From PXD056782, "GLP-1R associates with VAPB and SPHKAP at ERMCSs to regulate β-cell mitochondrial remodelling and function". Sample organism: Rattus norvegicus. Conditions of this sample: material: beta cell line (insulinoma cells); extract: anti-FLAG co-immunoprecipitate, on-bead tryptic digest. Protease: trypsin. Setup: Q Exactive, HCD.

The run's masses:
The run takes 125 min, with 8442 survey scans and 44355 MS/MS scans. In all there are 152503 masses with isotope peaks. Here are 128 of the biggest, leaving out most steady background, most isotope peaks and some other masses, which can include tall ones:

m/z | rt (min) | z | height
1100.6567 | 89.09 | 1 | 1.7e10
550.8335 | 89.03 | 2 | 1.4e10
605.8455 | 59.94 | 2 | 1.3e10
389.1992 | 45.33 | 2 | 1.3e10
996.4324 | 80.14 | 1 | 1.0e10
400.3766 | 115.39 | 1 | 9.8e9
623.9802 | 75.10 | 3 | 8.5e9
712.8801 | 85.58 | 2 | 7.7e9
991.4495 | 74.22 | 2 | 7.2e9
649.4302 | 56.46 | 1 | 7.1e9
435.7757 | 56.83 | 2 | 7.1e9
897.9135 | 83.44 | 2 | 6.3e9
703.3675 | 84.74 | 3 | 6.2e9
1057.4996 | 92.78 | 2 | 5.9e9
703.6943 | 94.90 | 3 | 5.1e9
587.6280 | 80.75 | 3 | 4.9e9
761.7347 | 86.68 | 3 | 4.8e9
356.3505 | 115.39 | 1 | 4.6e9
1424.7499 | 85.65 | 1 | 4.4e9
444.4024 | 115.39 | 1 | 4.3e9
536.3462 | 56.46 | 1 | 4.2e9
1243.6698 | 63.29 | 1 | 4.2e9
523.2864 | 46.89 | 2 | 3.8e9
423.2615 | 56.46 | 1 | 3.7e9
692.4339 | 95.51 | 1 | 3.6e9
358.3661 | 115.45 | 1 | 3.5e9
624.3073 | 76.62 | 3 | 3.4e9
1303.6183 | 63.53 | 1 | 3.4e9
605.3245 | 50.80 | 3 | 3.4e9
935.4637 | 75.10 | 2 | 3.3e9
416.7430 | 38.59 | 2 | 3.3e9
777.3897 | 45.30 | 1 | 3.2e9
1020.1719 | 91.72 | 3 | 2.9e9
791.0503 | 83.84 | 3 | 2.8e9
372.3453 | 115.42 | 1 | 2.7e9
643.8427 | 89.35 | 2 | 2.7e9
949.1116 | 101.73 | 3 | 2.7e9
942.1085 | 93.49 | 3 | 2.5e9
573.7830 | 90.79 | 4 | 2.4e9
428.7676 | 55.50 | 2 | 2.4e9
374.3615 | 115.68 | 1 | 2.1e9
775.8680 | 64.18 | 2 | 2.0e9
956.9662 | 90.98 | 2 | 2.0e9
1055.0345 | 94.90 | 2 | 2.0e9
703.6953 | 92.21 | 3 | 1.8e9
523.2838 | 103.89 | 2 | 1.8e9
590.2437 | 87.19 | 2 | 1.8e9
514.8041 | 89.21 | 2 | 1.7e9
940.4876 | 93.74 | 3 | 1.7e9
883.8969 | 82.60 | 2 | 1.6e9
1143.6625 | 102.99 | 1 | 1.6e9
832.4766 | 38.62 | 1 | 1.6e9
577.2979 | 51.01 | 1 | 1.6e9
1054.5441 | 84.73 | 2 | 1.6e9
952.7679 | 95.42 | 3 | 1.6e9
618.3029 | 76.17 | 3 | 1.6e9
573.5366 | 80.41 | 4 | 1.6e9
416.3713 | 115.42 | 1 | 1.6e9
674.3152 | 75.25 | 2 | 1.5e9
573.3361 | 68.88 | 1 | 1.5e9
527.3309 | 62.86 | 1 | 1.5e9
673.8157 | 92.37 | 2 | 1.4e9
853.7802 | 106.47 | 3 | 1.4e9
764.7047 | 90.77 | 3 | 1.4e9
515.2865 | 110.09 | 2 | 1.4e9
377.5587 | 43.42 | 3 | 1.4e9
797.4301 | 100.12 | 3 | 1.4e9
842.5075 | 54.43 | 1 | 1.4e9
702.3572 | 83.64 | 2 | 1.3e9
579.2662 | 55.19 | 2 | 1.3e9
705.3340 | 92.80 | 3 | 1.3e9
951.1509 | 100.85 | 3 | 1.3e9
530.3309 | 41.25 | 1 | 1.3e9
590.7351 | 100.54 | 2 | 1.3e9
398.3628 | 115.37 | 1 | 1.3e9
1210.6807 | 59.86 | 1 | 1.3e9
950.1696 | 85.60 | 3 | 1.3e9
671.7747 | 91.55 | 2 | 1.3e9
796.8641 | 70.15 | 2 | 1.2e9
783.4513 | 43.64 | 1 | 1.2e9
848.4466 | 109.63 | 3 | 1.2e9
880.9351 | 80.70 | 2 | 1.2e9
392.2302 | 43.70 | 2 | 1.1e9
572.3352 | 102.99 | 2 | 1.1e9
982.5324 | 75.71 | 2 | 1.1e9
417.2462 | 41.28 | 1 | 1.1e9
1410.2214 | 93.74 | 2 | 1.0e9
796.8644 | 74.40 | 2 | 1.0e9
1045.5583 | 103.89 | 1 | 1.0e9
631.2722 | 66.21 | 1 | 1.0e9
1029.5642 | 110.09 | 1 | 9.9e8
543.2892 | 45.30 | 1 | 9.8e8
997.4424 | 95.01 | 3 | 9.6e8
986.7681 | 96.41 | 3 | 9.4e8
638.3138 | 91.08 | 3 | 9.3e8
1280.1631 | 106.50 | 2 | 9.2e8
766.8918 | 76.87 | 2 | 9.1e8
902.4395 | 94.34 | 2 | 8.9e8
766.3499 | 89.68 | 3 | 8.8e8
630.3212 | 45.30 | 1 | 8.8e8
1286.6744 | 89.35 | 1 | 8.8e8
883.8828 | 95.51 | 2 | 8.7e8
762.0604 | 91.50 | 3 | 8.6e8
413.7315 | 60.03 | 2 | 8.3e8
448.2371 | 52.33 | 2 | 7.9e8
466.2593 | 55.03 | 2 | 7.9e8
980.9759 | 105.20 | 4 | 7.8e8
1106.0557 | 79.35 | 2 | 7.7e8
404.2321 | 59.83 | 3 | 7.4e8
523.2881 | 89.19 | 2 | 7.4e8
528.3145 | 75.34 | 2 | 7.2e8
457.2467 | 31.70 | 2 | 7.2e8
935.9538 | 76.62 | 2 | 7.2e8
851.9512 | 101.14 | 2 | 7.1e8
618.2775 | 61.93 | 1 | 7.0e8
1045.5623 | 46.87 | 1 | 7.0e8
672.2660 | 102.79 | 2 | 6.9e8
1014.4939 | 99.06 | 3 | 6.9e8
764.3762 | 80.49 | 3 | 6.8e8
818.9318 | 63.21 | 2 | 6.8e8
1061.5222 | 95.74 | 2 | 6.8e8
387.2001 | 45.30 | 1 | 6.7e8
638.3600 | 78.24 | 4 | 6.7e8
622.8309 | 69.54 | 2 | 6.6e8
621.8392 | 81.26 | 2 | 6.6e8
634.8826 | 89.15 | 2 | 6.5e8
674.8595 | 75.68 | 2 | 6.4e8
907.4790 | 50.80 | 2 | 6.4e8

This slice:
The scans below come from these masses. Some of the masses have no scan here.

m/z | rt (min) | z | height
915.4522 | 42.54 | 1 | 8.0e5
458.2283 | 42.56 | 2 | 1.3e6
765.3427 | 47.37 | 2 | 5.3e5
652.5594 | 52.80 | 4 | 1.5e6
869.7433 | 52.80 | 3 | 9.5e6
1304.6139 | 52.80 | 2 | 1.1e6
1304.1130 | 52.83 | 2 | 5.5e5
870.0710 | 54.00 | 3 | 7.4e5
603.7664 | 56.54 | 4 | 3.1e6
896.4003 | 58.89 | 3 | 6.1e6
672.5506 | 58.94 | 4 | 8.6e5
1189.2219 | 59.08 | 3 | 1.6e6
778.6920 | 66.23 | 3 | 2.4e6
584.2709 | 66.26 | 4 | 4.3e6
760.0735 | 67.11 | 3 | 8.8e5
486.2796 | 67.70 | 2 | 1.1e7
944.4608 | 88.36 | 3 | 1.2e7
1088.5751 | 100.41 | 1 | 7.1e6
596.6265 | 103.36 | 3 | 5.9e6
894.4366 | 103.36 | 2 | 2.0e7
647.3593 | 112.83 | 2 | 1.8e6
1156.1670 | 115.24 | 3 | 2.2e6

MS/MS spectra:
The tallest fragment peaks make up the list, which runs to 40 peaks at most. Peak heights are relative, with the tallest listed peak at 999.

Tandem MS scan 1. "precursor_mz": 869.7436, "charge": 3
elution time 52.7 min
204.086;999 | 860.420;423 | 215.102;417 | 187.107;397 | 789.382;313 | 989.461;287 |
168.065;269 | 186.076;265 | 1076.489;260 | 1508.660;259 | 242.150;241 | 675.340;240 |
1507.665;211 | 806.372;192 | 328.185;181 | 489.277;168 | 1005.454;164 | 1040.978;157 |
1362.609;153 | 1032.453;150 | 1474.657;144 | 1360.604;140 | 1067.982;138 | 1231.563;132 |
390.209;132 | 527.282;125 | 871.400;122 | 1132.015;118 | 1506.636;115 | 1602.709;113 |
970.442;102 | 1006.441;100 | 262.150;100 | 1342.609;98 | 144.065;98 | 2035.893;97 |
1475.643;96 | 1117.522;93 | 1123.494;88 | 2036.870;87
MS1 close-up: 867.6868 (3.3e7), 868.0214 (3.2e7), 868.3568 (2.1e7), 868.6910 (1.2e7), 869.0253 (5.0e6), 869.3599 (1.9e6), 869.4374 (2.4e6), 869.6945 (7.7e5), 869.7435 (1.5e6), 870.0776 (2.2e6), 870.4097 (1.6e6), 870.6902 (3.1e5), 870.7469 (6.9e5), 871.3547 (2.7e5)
Assigned peaks: 262.150 = y2 +SR, 390.209 = y3 +Q, 489.277 = y4 +V, 675.340 = y6 +GE, 789.382 = y7 +N, 860.420 = y8 +A, 989.461 = y9 +E, 1117.522 = y10 +Q, 1231.563 = y11 +N, 1474.657 = y13 +DQ, 1602.709 = y14 +Q, 1005.454 = y18^2, 1040.978 = y19^2 +A, 1076.489 = y20^2 +A, 215.102 = b2 +DV, 328.185 = b3 +L, 527.282 = b5 +QA, 1032.453 = y19-NH3^2, 1067.982 = y20-NH3^2, 1132.015 = y21-NH3^2, 187.107 = a2, 242.150 = internal LQ
Candidate sequences: {"DVLQAAAAQHQDQNQEANGEVQSR": "very strong"}

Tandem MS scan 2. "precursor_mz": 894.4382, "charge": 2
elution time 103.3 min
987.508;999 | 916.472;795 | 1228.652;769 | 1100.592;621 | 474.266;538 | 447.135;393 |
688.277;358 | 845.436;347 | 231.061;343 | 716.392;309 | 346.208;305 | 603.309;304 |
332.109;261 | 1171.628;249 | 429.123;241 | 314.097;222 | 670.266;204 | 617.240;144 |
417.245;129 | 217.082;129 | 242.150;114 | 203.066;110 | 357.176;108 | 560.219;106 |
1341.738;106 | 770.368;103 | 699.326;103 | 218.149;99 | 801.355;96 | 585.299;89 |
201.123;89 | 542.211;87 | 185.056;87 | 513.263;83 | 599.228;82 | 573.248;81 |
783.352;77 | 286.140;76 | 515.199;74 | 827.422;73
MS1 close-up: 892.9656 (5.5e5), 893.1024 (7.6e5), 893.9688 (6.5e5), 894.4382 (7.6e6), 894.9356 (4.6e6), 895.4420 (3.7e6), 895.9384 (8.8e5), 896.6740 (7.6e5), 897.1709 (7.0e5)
Assigned peaks: 218.149 = y2 +AK, 346.208 = y4 +GA, 417.245 = y5 +A, 474.266 = y6 +G, 603.309 = y7 +E, 716.392 = y8 +I, 845.436 = y9 +E, 916.472 = y10 +A, 987.508 = y11 +A, 1100.592 = y12 +L, 1171.628 = y13 +A, 1228.652 = y14 +G, 1341.738 = y15 +L, 231.061 = b2 +DD, 332.109 = b3 +T, 447.135 = b4 +D, 560.219 = b5 +L, 617.240 = b6 +G, 688.277 = b7 +A, 801.355 = b8 +L, 201.123 = y2-NH3, 585.299 = y7-H2O, 827.422 = y9-H2O, 314.097 = b3-H2O, 429.123 = b4-H2O, 542.211 = b5-H2O, 599.228 = b6-H2O, 670.266 = b7-H2O, 783.352 = b8-H2O, 203.066 = a2, 217.082 = internal DT, 242.150 = internal LGA, 286.140 = internal DLG, 357.176 = internal DLGA
Candidate sequences: {"DDTDLGALAAEIEGAGAAK": "very strong"}

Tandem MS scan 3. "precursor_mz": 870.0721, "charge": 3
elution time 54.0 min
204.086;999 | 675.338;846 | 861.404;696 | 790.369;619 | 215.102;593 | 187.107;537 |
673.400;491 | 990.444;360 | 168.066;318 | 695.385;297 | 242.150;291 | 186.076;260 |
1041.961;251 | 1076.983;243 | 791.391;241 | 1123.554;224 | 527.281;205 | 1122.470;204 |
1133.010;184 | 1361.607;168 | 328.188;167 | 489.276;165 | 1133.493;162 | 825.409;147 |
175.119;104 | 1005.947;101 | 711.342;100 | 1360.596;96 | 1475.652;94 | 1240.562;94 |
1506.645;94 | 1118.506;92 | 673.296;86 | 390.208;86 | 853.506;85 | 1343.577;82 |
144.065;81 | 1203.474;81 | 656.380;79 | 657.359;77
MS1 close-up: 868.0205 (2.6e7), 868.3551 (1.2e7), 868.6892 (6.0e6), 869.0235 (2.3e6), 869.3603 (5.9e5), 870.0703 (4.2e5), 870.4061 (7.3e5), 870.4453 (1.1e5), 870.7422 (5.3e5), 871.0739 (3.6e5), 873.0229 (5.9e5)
Against scan 1, this peptide measures about 0.99 Da heavier. The peaks in common include that scan's b2, b3, b5, y3, y4 and y6. Shifted by that mass: scan 1's y7 to 790.369, y8 to 861.404, y9 to 990.444, y10 to 1118.506, y13 to 1475.652.
Assigned peaks: 175.119 = y1 +R, 390.208 = y3 +QS, 489.276 = y4 +V, 675.338 = y6 +GE, 790.369 = y7 +N[Deamidated], 861.404 = y8 +A, 990.444 = y9 +E, 1118.506 = y10 +Q, 1360.596 = y12 +QN, 1475.652 = y13 +D, 1005.947 = y18^2, 1076.983 = y20^2 +AA, 215.102 = b2 +DV, 328.188 = b3 +L, 527.281 = b5 +QA, 1343.577 = y12-NH3, 187.107 = a2, 242.150 = internal LQ
Candidate sequences: {"DVLQAAAAQHQDQNQEAN[Deamidated]GEVQSR": "very strong"}

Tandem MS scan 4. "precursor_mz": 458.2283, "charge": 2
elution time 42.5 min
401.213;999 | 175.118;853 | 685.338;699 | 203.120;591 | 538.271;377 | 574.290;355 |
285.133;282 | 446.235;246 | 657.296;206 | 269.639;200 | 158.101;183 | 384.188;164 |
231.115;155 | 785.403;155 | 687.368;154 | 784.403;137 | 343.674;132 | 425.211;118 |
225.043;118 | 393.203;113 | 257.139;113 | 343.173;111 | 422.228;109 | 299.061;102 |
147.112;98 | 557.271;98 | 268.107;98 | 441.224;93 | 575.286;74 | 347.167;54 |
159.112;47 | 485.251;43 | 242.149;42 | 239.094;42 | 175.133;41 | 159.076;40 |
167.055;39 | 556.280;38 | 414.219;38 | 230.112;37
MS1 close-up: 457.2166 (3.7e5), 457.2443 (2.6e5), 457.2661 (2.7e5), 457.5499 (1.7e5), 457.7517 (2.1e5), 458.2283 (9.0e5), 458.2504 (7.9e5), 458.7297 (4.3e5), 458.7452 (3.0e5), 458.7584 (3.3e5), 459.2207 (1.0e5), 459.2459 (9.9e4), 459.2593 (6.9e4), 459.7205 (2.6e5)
Assigned peaks: 175.118 = y1 +R, 401.213 = y3 +PE, 538.271 = y4 +H, 269.639 = y4^2, 685.338 = y5 +F, 343.173 = y5^2, 784.403 = y6 +V, 231.115 = b2 +MV, 384.188 = y3-NH3, 203.120 = a2, 257.139 = internal FH-CO, 285.133 = internal FH
Candidate sequences: {"MVFHPER": "very strong"}

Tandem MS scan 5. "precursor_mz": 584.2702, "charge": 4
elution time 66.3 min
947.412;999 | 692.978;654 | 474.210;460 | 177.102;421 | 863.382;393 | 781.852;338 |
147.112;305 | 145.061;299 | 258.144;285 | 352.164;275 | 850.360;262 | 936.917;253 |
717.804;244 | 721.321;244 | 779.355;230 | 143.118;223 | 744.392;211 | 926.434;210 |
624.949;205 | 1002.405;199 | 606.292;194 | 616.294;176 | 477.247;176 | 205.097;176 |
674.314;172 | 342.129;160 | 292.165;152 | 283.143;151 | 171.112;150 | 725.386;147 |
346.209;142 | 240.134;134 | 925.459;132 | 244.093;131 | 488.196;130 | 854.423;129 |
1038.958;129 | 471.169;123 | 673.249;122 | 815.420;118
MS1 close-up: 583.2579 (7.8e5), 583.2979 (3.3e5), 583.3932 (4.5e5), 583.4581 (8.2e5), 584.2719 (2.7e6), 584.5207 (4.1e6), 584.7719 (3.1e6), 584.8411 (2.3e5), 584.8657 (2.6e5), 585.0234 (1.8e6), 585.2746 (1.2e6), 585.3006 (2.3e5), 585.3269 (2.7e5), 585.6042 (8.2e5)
Assigned peaks: 147.112 = y1 +K, 346.209 = y3 +AQ, 477.247 = y4 +M, 606.292 = y5 +E, 721.321 = y6 +D, 850.360 = y7 +E, 947.412 = y8 +P, 474.210 = y8^2, 717.804 = y12^2, 781.852 = y13^2 +K, 863.382 = y14^2 +Y, 936.917 = y15^2 +F, 624.949 = y15^3, 1038.958 = y17^2 +GF, 692.978 = y17^3, 145.061 = b2 +SG, 258.144 = b3 +L, 240.134 = b3-H2O, 143.118 = internal GL-CO, 171.112 = internal GL, 177.102 = internal GF-CO, 205.097 = internal GF, 292.165 = internal YK, 342.129 = internal PED, 352.164 = internal GFF, 471.169 = internal PEDE, 488.196 = internal KDED, 673.249 = internal PEDEMA
Candidate sequences: {"SGLGFFYKDEDKPEDEMAQK": "very strong"}

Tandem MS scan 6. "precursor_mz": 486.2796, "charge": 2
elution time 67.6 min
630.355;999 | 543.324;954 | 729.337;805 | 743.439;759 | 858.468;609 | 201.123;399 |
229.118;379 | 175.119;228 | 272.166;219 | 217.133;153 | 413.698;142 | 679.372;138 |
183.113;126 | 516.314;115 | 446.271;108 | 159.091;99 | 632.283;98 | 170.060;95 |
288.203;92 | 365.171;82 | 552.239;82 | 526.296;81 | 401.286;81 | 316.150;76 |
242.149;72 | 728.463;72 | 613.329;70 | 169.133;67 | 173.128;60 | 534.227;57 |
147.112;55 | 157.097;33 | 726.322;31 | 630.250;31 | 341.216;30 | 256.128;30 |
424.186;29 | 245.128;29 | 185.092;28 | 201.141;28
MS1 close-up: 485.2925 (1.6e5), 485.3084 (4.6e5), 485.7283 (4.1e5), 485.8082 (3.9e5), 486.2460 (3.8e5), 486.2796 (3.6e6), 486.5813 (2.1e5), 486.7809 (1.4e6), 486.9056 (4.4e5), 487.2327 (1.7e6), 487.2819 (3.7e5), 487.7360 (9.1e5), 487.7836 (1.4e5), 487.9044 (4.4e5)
Assigned peaks: 175.119 = y1 +R, 288.203 = y2 +L, 446.271 = y4 +SA, 543.324 = y5 +P, 272.166 = y5^2, 630.355 = y6 +S, 743.439 = y7 +I, 858.468 = y8 +D, 229.118 = b2 +ID, 201.123 = a2, 157.097 = internal SP-CO, 185.092 = internal SP, 256.128 = internal PSA, 316.150 = internal DIS
Candidate sequences: {"IDISPSALR": "very strong"}

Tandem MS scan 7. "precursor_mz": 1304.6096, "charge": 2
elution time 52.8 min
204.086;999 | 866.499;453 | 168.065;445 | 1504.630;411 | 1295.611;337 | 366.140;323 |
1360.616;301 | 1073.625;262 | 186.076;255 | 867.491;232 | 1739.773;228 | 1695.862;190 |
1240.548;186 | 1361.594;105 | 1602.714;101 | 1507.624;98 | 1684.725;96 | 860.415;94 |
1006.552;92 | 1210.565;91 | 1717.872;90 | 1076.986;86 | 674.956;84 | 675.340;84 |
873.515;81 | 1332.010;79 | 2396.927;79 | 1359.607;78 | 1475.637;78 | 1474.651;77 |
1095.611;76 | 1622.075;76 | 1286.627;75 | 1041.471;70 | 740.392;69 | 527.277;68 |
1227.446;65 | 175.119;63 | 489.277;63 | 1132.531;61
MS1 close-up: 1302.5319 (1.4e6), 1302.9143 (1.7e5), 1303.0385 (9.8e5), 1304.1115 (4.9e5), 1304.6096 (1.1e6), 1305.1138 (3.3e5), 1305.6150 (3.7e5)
Assigned peaks: 175.119 = y1 +R, 489.277 = y4 +VQS, 675.340 = y6 +GE, 860.415 = y8 +AN, 1359.607 = y12, 1474.651 = y13 +D, 1602.714 = y14 +Q, 1739.773 = y15 +H, 527.277 = b5, 740.392 = b8 +AAA, 1295.611 = prec-NH3^2, 1360.616 = y12 iso1
Candidate sequences: {"DVLQAAAAQHQDQNQEANGEVQSR isolated at M+1": "weak", "DVLQAAAAQ[Deamidated]HQDQNQEANGEVQSR": "very weak"}
The extra dalton could be deamidation or an isotope peak.

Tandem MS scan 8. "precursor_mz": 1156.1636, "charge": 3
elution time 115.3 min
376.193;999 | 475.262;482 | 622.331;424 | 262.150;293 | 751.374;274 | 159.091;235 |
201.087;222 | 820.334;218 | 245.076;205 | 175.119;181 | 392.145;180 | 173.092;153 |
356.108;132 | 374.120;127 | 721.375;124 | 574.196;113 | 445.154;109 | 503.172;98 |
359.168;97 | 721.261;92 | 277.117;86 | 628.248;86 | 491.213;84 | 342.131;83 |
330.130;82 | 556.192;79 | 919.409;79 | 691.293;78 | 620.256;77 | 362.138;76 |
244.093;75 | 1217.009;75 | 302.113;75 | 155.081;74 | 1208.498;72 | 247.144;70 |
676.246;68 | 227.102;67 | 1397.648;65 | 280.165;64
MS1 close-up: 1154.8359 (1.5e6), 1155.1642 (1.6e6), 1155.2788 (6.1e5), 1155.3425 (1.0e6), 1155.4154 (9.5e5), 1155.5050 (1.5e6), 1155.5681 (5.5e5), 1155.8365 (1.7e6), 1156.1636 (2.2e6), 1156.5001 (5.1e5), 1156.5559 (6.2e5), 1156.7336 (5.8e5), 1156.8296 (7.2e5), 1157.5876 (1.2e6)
Assigned peaks: 175.119 = y1 +R, 262.150 = y2 +S, 376.193 = y3 +N, 475.262 = y4 +V, 622.331 = y5 +F, 751.374 = y6 +E, 201.087 = b2 +AE, 330.130 = b3 +E, 445.154 = b4 +D, 574.196 = b5 +E, 721.261 = b6 +F, 820.334 = b7 +V, 919.409 = b8 +V, 359.168 = y3-NH3, 1208.498 = y21-H2O^2, 556.192 = b5-H2O, 173.092 = a2, 245.076 = internal ED, 247.144 = internal FV, 277.117 = internal EF, 302.113 = internal WD, 356.108 = internal EED-H2O, 362.138 = internal DVM[Oxidation], 374.120 = internal EED, 392.145 = internal DEF, 491.213 = internal DEFV, 159.091 = immonium W
Candidate sequences: {"AEEDEFVVLACDGIWDVM[Oxidation]SN[Deamidated]EELCEFVNSR isolated at M+1": "weak", "AEEDEFVVLACDGIWDVM[Oxidation]SNEELCEFVNSR isolated at M+2": "very weak"}
The extra dalton could be deamidation or an isotope peak.

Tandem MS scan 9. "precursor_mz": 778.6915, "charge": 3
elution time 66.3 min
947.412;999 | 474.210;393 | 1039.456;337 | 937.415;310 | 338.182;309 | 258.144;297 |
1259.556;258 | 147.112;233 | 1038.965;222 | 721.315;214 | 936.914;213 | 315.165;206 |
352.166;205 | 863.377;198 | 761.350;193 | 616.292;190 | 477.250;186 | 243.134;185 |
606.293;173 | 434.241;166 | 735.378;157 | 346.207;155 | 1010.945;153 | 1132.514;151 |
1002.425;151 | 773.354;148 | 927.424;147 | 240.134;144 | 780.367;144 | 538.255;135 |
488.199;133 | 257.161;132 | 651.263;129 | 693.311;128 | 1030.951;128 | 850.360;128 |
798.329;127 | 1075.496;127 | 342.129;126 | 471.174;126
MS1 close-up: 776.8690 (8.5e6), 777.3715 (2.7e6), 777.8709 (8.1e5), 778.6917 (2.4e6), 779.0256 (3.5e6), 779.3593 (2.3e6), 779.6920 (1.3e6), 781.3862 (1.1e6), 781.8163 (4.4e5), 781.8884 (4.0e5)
Same neutral mass as scan 5, in a different charge state and at about the same time. Shared peaks include that scan's y5, y6, y7, y8, y8^2, y14^2, y15^2 and y17^2.
Assigned peaks: 147.112 = y1 +K, 346.207 = y3 +AQ, 477.250 = y4 +M, 606.293 = y5 +E, 721.315 = y6 +D, 850.360 = y7 +E, 947.412 = y8 +P, 474.210 = y8^2, 1075.496 = y9 +K, 538.255 = y9^2, 863.377 = y14^2, 936.914 = y15^2 +F, 1038.965 = y17^2 +GF, 258.144 = b3 +SGL, 315.165 = b4 +G, 1259.556 = b11, 257.161 = y2-H2O, 240.134 = b3-H2O, 342.129 = internal PED, 352.166 = internal GFF, 471.174 = internal PEDE, 488.199 = internal KDED, 937.415 = y15^2 iso1
Candidate sequences: {"SGLGFFYKDEDKPEDEMAQK": "very strong"}

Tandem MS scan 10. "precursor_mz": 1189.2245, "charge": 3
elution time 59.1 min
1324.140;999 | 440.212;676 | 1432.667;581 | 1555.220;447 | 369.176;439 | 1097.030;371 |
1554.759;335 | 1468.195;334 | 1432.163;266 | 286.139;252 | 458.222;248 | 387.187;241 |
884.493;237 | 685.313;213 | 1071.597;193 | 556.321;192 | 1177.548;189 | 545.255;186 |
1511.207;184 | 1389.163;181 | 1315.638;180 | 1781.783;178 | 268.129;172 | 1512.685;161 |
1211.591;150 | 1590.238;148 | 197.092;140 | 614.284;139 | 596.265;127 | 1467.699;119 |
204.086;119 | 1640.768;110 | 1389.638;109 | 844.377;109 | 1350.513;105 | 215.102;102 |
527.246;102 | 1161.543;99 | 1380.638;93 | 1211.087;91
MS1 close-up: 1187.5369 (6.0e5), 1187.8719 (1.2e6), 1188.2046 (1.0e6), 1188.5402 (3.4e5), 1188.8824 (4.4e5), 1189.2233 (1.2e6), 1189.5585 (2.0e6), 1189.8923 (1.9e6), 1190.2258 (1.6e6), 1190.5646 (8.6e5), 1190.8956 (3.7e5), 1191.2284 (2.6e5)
Assigned peaks: 556.321 = y6, 884.493 = y9 +EAK, 1097.030 = y21^2, 1161.543 = y22^2 +E, 1211.087 = y23^2 +V, 1324.140 = y25^2 +PE, 1432.163 = y27^2 +SE, 1467.699 = y28^2 +A, 1511.207 = y29^2 +S, 1590.238 = y31^2 +AS, 1640.768 = y32^2 +T, 215.102 = b2 +[Acetyl]-AT, 286.139 = b3 +A, 387.187 = b4 +T, 458.222 = b5 +A, 545.255 = b6 +S, 1315.638 = y25-NH3^2, 197.092 = b2-H2O, 268.129 = b3-H2O, 369.176 = b4-H2O, 440.212 = b5-H2O, 527.246 = b6-H2O, 614.284 = b7-H2O, 685.313 = b8-H2O, 1211.591 = y23^2 iso1, 1432.667 = y27^2 iso1, 1468.195 = y28^2 iso1
Candidate sequences: {"[Acetyl]-ATATASSASEPEVEPQARPEAEGEEDEAKPAGVGR": "strong"}

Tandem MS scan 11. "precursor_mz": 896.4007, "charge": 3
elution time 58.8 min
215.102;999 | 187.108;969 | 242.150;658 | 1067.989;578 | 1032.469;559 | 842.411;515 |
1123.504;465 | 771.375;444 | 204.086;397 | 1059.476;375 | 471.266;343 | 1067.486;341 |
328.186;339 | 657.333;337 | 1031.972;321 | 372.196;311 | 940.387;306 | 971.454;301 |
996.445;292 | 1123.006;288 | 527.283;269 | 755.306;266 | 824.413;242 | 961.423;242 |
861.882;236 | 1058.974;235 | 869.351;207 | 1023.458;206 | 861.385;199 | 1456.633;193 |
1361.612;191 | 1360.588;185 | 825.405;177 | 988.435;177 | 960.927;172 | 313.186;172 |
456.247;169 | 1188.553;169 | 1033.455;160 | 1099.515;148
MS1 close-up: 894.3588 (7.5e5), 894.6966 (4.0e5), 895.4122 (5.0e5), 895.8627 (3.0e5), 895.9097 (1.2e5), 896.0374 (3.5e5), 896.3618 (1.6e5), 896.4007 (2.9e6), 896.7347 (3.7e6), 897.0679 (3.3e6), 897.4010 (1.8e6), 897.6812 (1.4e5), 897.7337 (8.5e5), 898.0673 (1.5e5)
Compared with scan 1, the neutral mass is about 79.97 Da heavier. Recurring here: that scan's b2, b3 and b5. Moved by the same mass: that scan's y6 to 755.306, y7 to 869.351, y8 to 940.387.
Assigned peaks: 755.306 = y6, 869.351 = y7 +N, 940.387 = y8 +A, 215.102 = b2 +DV, 328.186 = b3 +L, 456.247 = b4 +Q, 527.283 = b5 +A, 372.196 = y3-H3PO4, 471.266 = y4-H3PO4, 657.333 = y6-H3PO4, 771.375 = y7-H3PO4, 842.411 = y8-H3PO4, 971.454 = y9-H3PO4, 1099.515 = y10-H3PO4, 1456.633 = y13-H3PO4, 861.385 = y15-H3PO4^2, 960.927 = y17-H3PO4^2, 996.445 = y18-H3PO4^2, 1031.972 = y19-H3PO4^2, 1067.486 = y20-H3PO4^2, 187.108 = a2, 242.150 = internal LQ, 313.186 = internal LQA, 861.882 = y15-H3PO4^2 iso1, 961.423 = y17-H3PO4^2 iso1, 1032.469 = y19-H3PO4^2 iso1, 1067.989 = y20-H3PO4^2 iso1
Candidate sequences: {"DVLQAAAAQHQDQNQEANGEVQS[Phospho]R": "strong"}

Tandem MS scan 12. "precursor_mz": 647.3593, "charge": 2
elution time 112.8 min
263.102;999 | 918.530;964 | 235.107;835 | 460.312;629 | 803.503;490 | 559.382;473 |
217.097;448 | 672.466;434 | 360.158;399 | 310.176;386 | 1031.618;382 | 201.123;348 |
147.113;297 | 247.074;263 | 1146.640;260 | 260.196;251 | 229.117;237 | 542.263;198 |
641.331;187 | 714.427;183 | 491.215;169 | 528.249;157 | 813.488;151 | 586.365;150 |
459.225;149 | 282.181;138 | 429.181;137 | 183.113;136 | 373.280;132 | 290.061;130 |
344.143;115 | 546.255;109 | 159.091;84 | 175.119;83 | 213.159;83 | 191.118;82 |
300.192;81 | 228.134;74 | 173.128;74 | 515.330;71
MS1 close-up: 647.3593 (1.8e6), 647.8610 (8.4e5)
Assigned peaks: 147.113 = y1 +K, 260.196 = y2 +L, 373.280 = y3 +L, 460.312 = y4 +S, 559.382 = y5 +V, 672.466 = y6 +L, 803.503 = y7 +M, 918.530 = y8 +D, 1031.618 = y9 +I, 1146.640 = y10 +D, 263.102 = b2 +FD, 491.215 = b4 +ID, 235.107 = a2, 173.128 = internal SL-CO, 183.113 = internal SL-H2O, 201.123 = internal SL, 213.159 = internal LV, 229.117 = internal DI, 247.074 = internal DM, 282.181 = internal LVS-H2O, 300.192 = internal LVS, 344.143 = internal DID, 360.158 = internal IDM, 459.225 = internal DMLV
Candidate sequences: {"FDIDMLVSLLK": "very strong"}

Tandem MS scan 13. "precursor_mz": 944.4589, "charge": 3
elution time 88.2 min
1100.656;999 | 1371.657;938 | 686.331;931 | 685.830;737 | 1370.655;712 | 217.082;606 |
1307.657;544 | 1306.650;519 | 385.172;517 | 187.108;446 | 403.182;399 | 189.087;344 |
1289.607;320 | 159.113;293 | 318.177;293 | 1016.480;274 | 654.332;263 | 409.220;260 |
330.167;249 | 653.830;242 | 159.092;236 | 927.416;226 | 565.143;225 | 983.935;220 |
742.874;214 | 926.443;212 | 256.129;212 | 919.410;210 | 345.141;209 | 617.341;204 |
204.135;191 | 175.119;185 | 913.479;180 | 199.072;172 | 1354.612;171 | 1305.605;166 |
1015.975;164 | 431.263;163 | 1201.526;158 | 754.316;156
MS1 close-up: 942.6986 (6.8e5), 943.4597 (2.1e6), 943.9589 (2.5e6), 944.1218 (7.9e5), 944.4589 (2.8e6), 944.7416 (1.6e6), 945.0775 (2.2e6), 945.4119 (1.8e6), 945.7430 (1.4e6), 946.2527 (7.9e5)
Assigned peaks: 175.119 = y1 +R, 1015.975 = y17^2, 189.087 = b2 +ST, 403.182 = b4 +VD, 385.172 = b4-H2O, 1016.480 = y17^2 iso1
Candidate sequences: {"STVDGLQVTQLNVDHTAENEDELFR isolated at M+1": "weak"}

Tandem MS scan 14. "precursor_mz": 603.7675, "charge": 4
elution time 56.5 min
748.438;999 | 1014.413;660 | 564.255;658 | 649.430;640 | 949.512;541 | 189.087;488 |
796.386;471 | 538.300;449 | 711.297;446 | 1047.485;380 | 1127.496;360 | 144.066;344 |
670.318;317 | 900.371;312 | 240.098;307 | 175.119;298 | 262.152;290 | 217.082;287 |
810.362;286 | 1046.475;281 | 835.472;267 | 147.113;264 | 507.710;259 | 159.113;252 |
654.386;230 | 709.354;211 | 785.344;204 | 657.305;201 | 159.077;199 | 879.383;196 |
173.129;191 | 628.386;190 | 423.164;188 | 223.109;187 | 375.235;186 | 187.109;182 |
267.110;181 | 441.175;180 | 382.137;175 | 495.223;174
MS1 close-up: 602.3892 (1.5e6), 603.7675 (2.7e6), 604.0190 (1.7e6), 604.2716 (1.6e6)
Assigned peaks: 147.113 = y1 +K, 670.318 = y5, 785.344 = y6 +D, 900.371 = y7 +D, 1014.413 = y8 +N, 507.710 = y8^2, 1127.496 = y9 +L, 564.255 = y9^2, 657.305 = y11^2 +SV, 217.082 = b2 +DT, 711.297 = b6, 810.362 = b7 +V, 879.383 = b8-H2O, 189.087 = a2, 382.137 = internal EHD, 495.223 = internal IEHD
Candidate sequences: {"DTIEHDVSSDSVLNDDHEEQK": "very strong"}

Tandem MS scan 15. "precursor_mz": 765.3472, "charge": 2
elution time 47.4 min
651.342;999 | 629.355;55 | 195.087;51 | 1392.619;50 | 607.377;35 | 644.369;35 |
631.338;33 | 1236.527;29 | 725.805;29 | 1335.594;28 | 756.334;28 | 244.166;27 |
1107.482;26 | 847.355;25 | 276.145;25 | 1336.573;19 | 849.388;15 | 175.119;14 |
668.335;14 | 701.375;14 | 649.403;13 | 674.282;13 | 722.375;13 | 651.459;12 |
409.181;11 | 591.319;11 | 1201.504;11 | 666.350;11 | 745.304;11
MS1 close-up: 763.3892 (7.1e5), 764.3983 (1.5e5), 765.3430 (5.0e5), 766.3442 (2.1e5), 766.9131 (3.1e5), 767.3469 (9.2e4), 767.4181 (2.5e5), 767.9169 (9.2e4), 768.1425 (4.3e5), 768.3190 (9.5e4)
Assigned peaks: 175.119 = y1 +R, 591.319 = y5, 849.388 = y7 +EE, 1107.482 = y9 +EE, 1236.527 = y10 +E, 1335.594 = y11 +V, 1392.619 = y12 +G, 195.087 = b2 +HG, 1201.504 = b10, 276.145 = b3-H2O, 756.334 = prec-H2O^2
Candidate sequences: {"HGVEEEEEYVGPR": "very strong"}

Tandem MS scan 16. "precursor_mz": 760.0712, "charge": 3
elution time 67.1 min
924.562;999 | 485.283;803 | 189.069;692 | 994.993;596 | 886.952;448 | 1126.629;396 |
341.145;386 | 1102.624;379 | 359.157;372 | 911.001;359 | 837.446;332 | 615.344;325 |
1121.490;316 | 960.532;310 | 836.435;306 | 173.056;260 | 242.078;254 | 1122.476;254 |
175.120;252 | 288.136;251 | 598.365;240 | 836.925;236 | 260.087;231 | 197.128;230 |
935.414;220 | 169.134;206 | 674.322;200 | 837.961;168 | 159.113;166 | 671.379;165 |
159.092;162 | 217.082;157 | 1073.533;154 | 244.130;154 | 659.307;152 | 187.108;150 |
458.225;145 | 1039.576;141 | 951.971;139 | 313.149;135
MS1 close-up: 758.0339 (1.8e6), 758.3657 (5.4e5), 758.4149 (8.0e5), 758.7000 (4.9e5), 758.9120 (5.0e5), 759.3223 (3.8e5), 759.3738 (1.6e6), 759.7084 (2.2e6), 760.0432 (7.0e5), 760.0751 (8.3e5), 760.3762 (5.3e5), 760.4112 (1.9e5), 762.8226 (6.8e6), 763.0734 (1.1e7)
Assigned peaks: 615.344 = y6, 1102.624 = y10, 911.001 = y16^2, 960.532 = y17^2 +V, 173.056 = b1 +[Carbamyl]-E, 260.087 = b2 +S, 359.157 = b3 +V, 458.225 = b4 +V, 242.078 = b2-H2O, 341.145 = b3-H2O
Candidate sequences: {"[Carbamyl]-ESVVFVQTDKPVYKPGQSVK": "weak"}

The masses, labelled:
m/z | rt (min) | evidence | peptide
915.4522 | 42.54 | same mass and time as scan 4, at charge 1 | MVFHPER
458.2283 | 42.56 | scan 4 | MVFHPER
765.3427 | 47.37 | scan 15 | HGVEEEEEYVGPR
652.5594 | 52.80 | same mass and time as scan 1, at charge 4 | DVLQAAAAQHQDQNQEANGEVQSR
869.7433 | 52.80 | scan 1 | DVLQAAAAQHQDQNQEANGEVQSR
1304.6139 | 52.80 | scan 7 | DVLQAAAAQHQDQNQEANGEVQSR isolated at M+1 (uncertain)
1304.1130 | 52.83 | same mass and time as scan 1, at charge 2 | DVLQAAAAQHQDQNQEANGEVQSR
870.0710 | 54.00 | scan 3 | DVLQAAAAQHQDQNQEAN[Deamidated]GEVQSR
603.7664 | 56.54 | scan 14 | DTIEHDVSSDSVLNDDHEEQK
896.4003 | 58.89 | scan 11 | DVLQAAAAQHQDQNQEANGEVQS[Phospho]R
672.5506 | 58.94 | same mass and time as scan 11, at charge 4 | DVLQAAAAQHQDQNQEANGEVQS[Phospho]R
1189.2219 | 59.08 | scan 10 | [Acetyl]-ATATASSASEPEVEPQARPEAEGEEDEAKPAGVGR
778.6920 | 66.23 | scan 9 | SGLGFFYKDEDKPEDEMAQK
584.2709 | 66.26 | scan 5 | SGLGFFYKDEDKPEDEMAQK
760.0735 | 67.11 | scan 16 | [Carbamyl]-ESVVFVQTDKPVYKPGQSVK (only a guess)
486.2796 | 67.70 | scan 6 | IDISPSALR
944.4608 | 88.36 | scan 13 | STVDGLQVTQLNVDHTAENEDELFR isolated at M+1 (uncertain)
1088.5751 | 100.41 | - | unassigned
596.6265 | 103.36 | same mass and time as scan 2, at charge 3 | DDTDLGALAAEIEGAGAAK
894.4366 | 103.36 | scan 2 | DDTDLGALAAEIEGAGAAK
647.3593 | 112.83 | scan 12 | FDIDMLVSLLK
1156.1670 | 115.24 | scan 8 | AEEDEFVVLACDGIWDVM[Oxidation]SN[Deamidated]EELCEFVNSR isolated at M+1 (uncertain)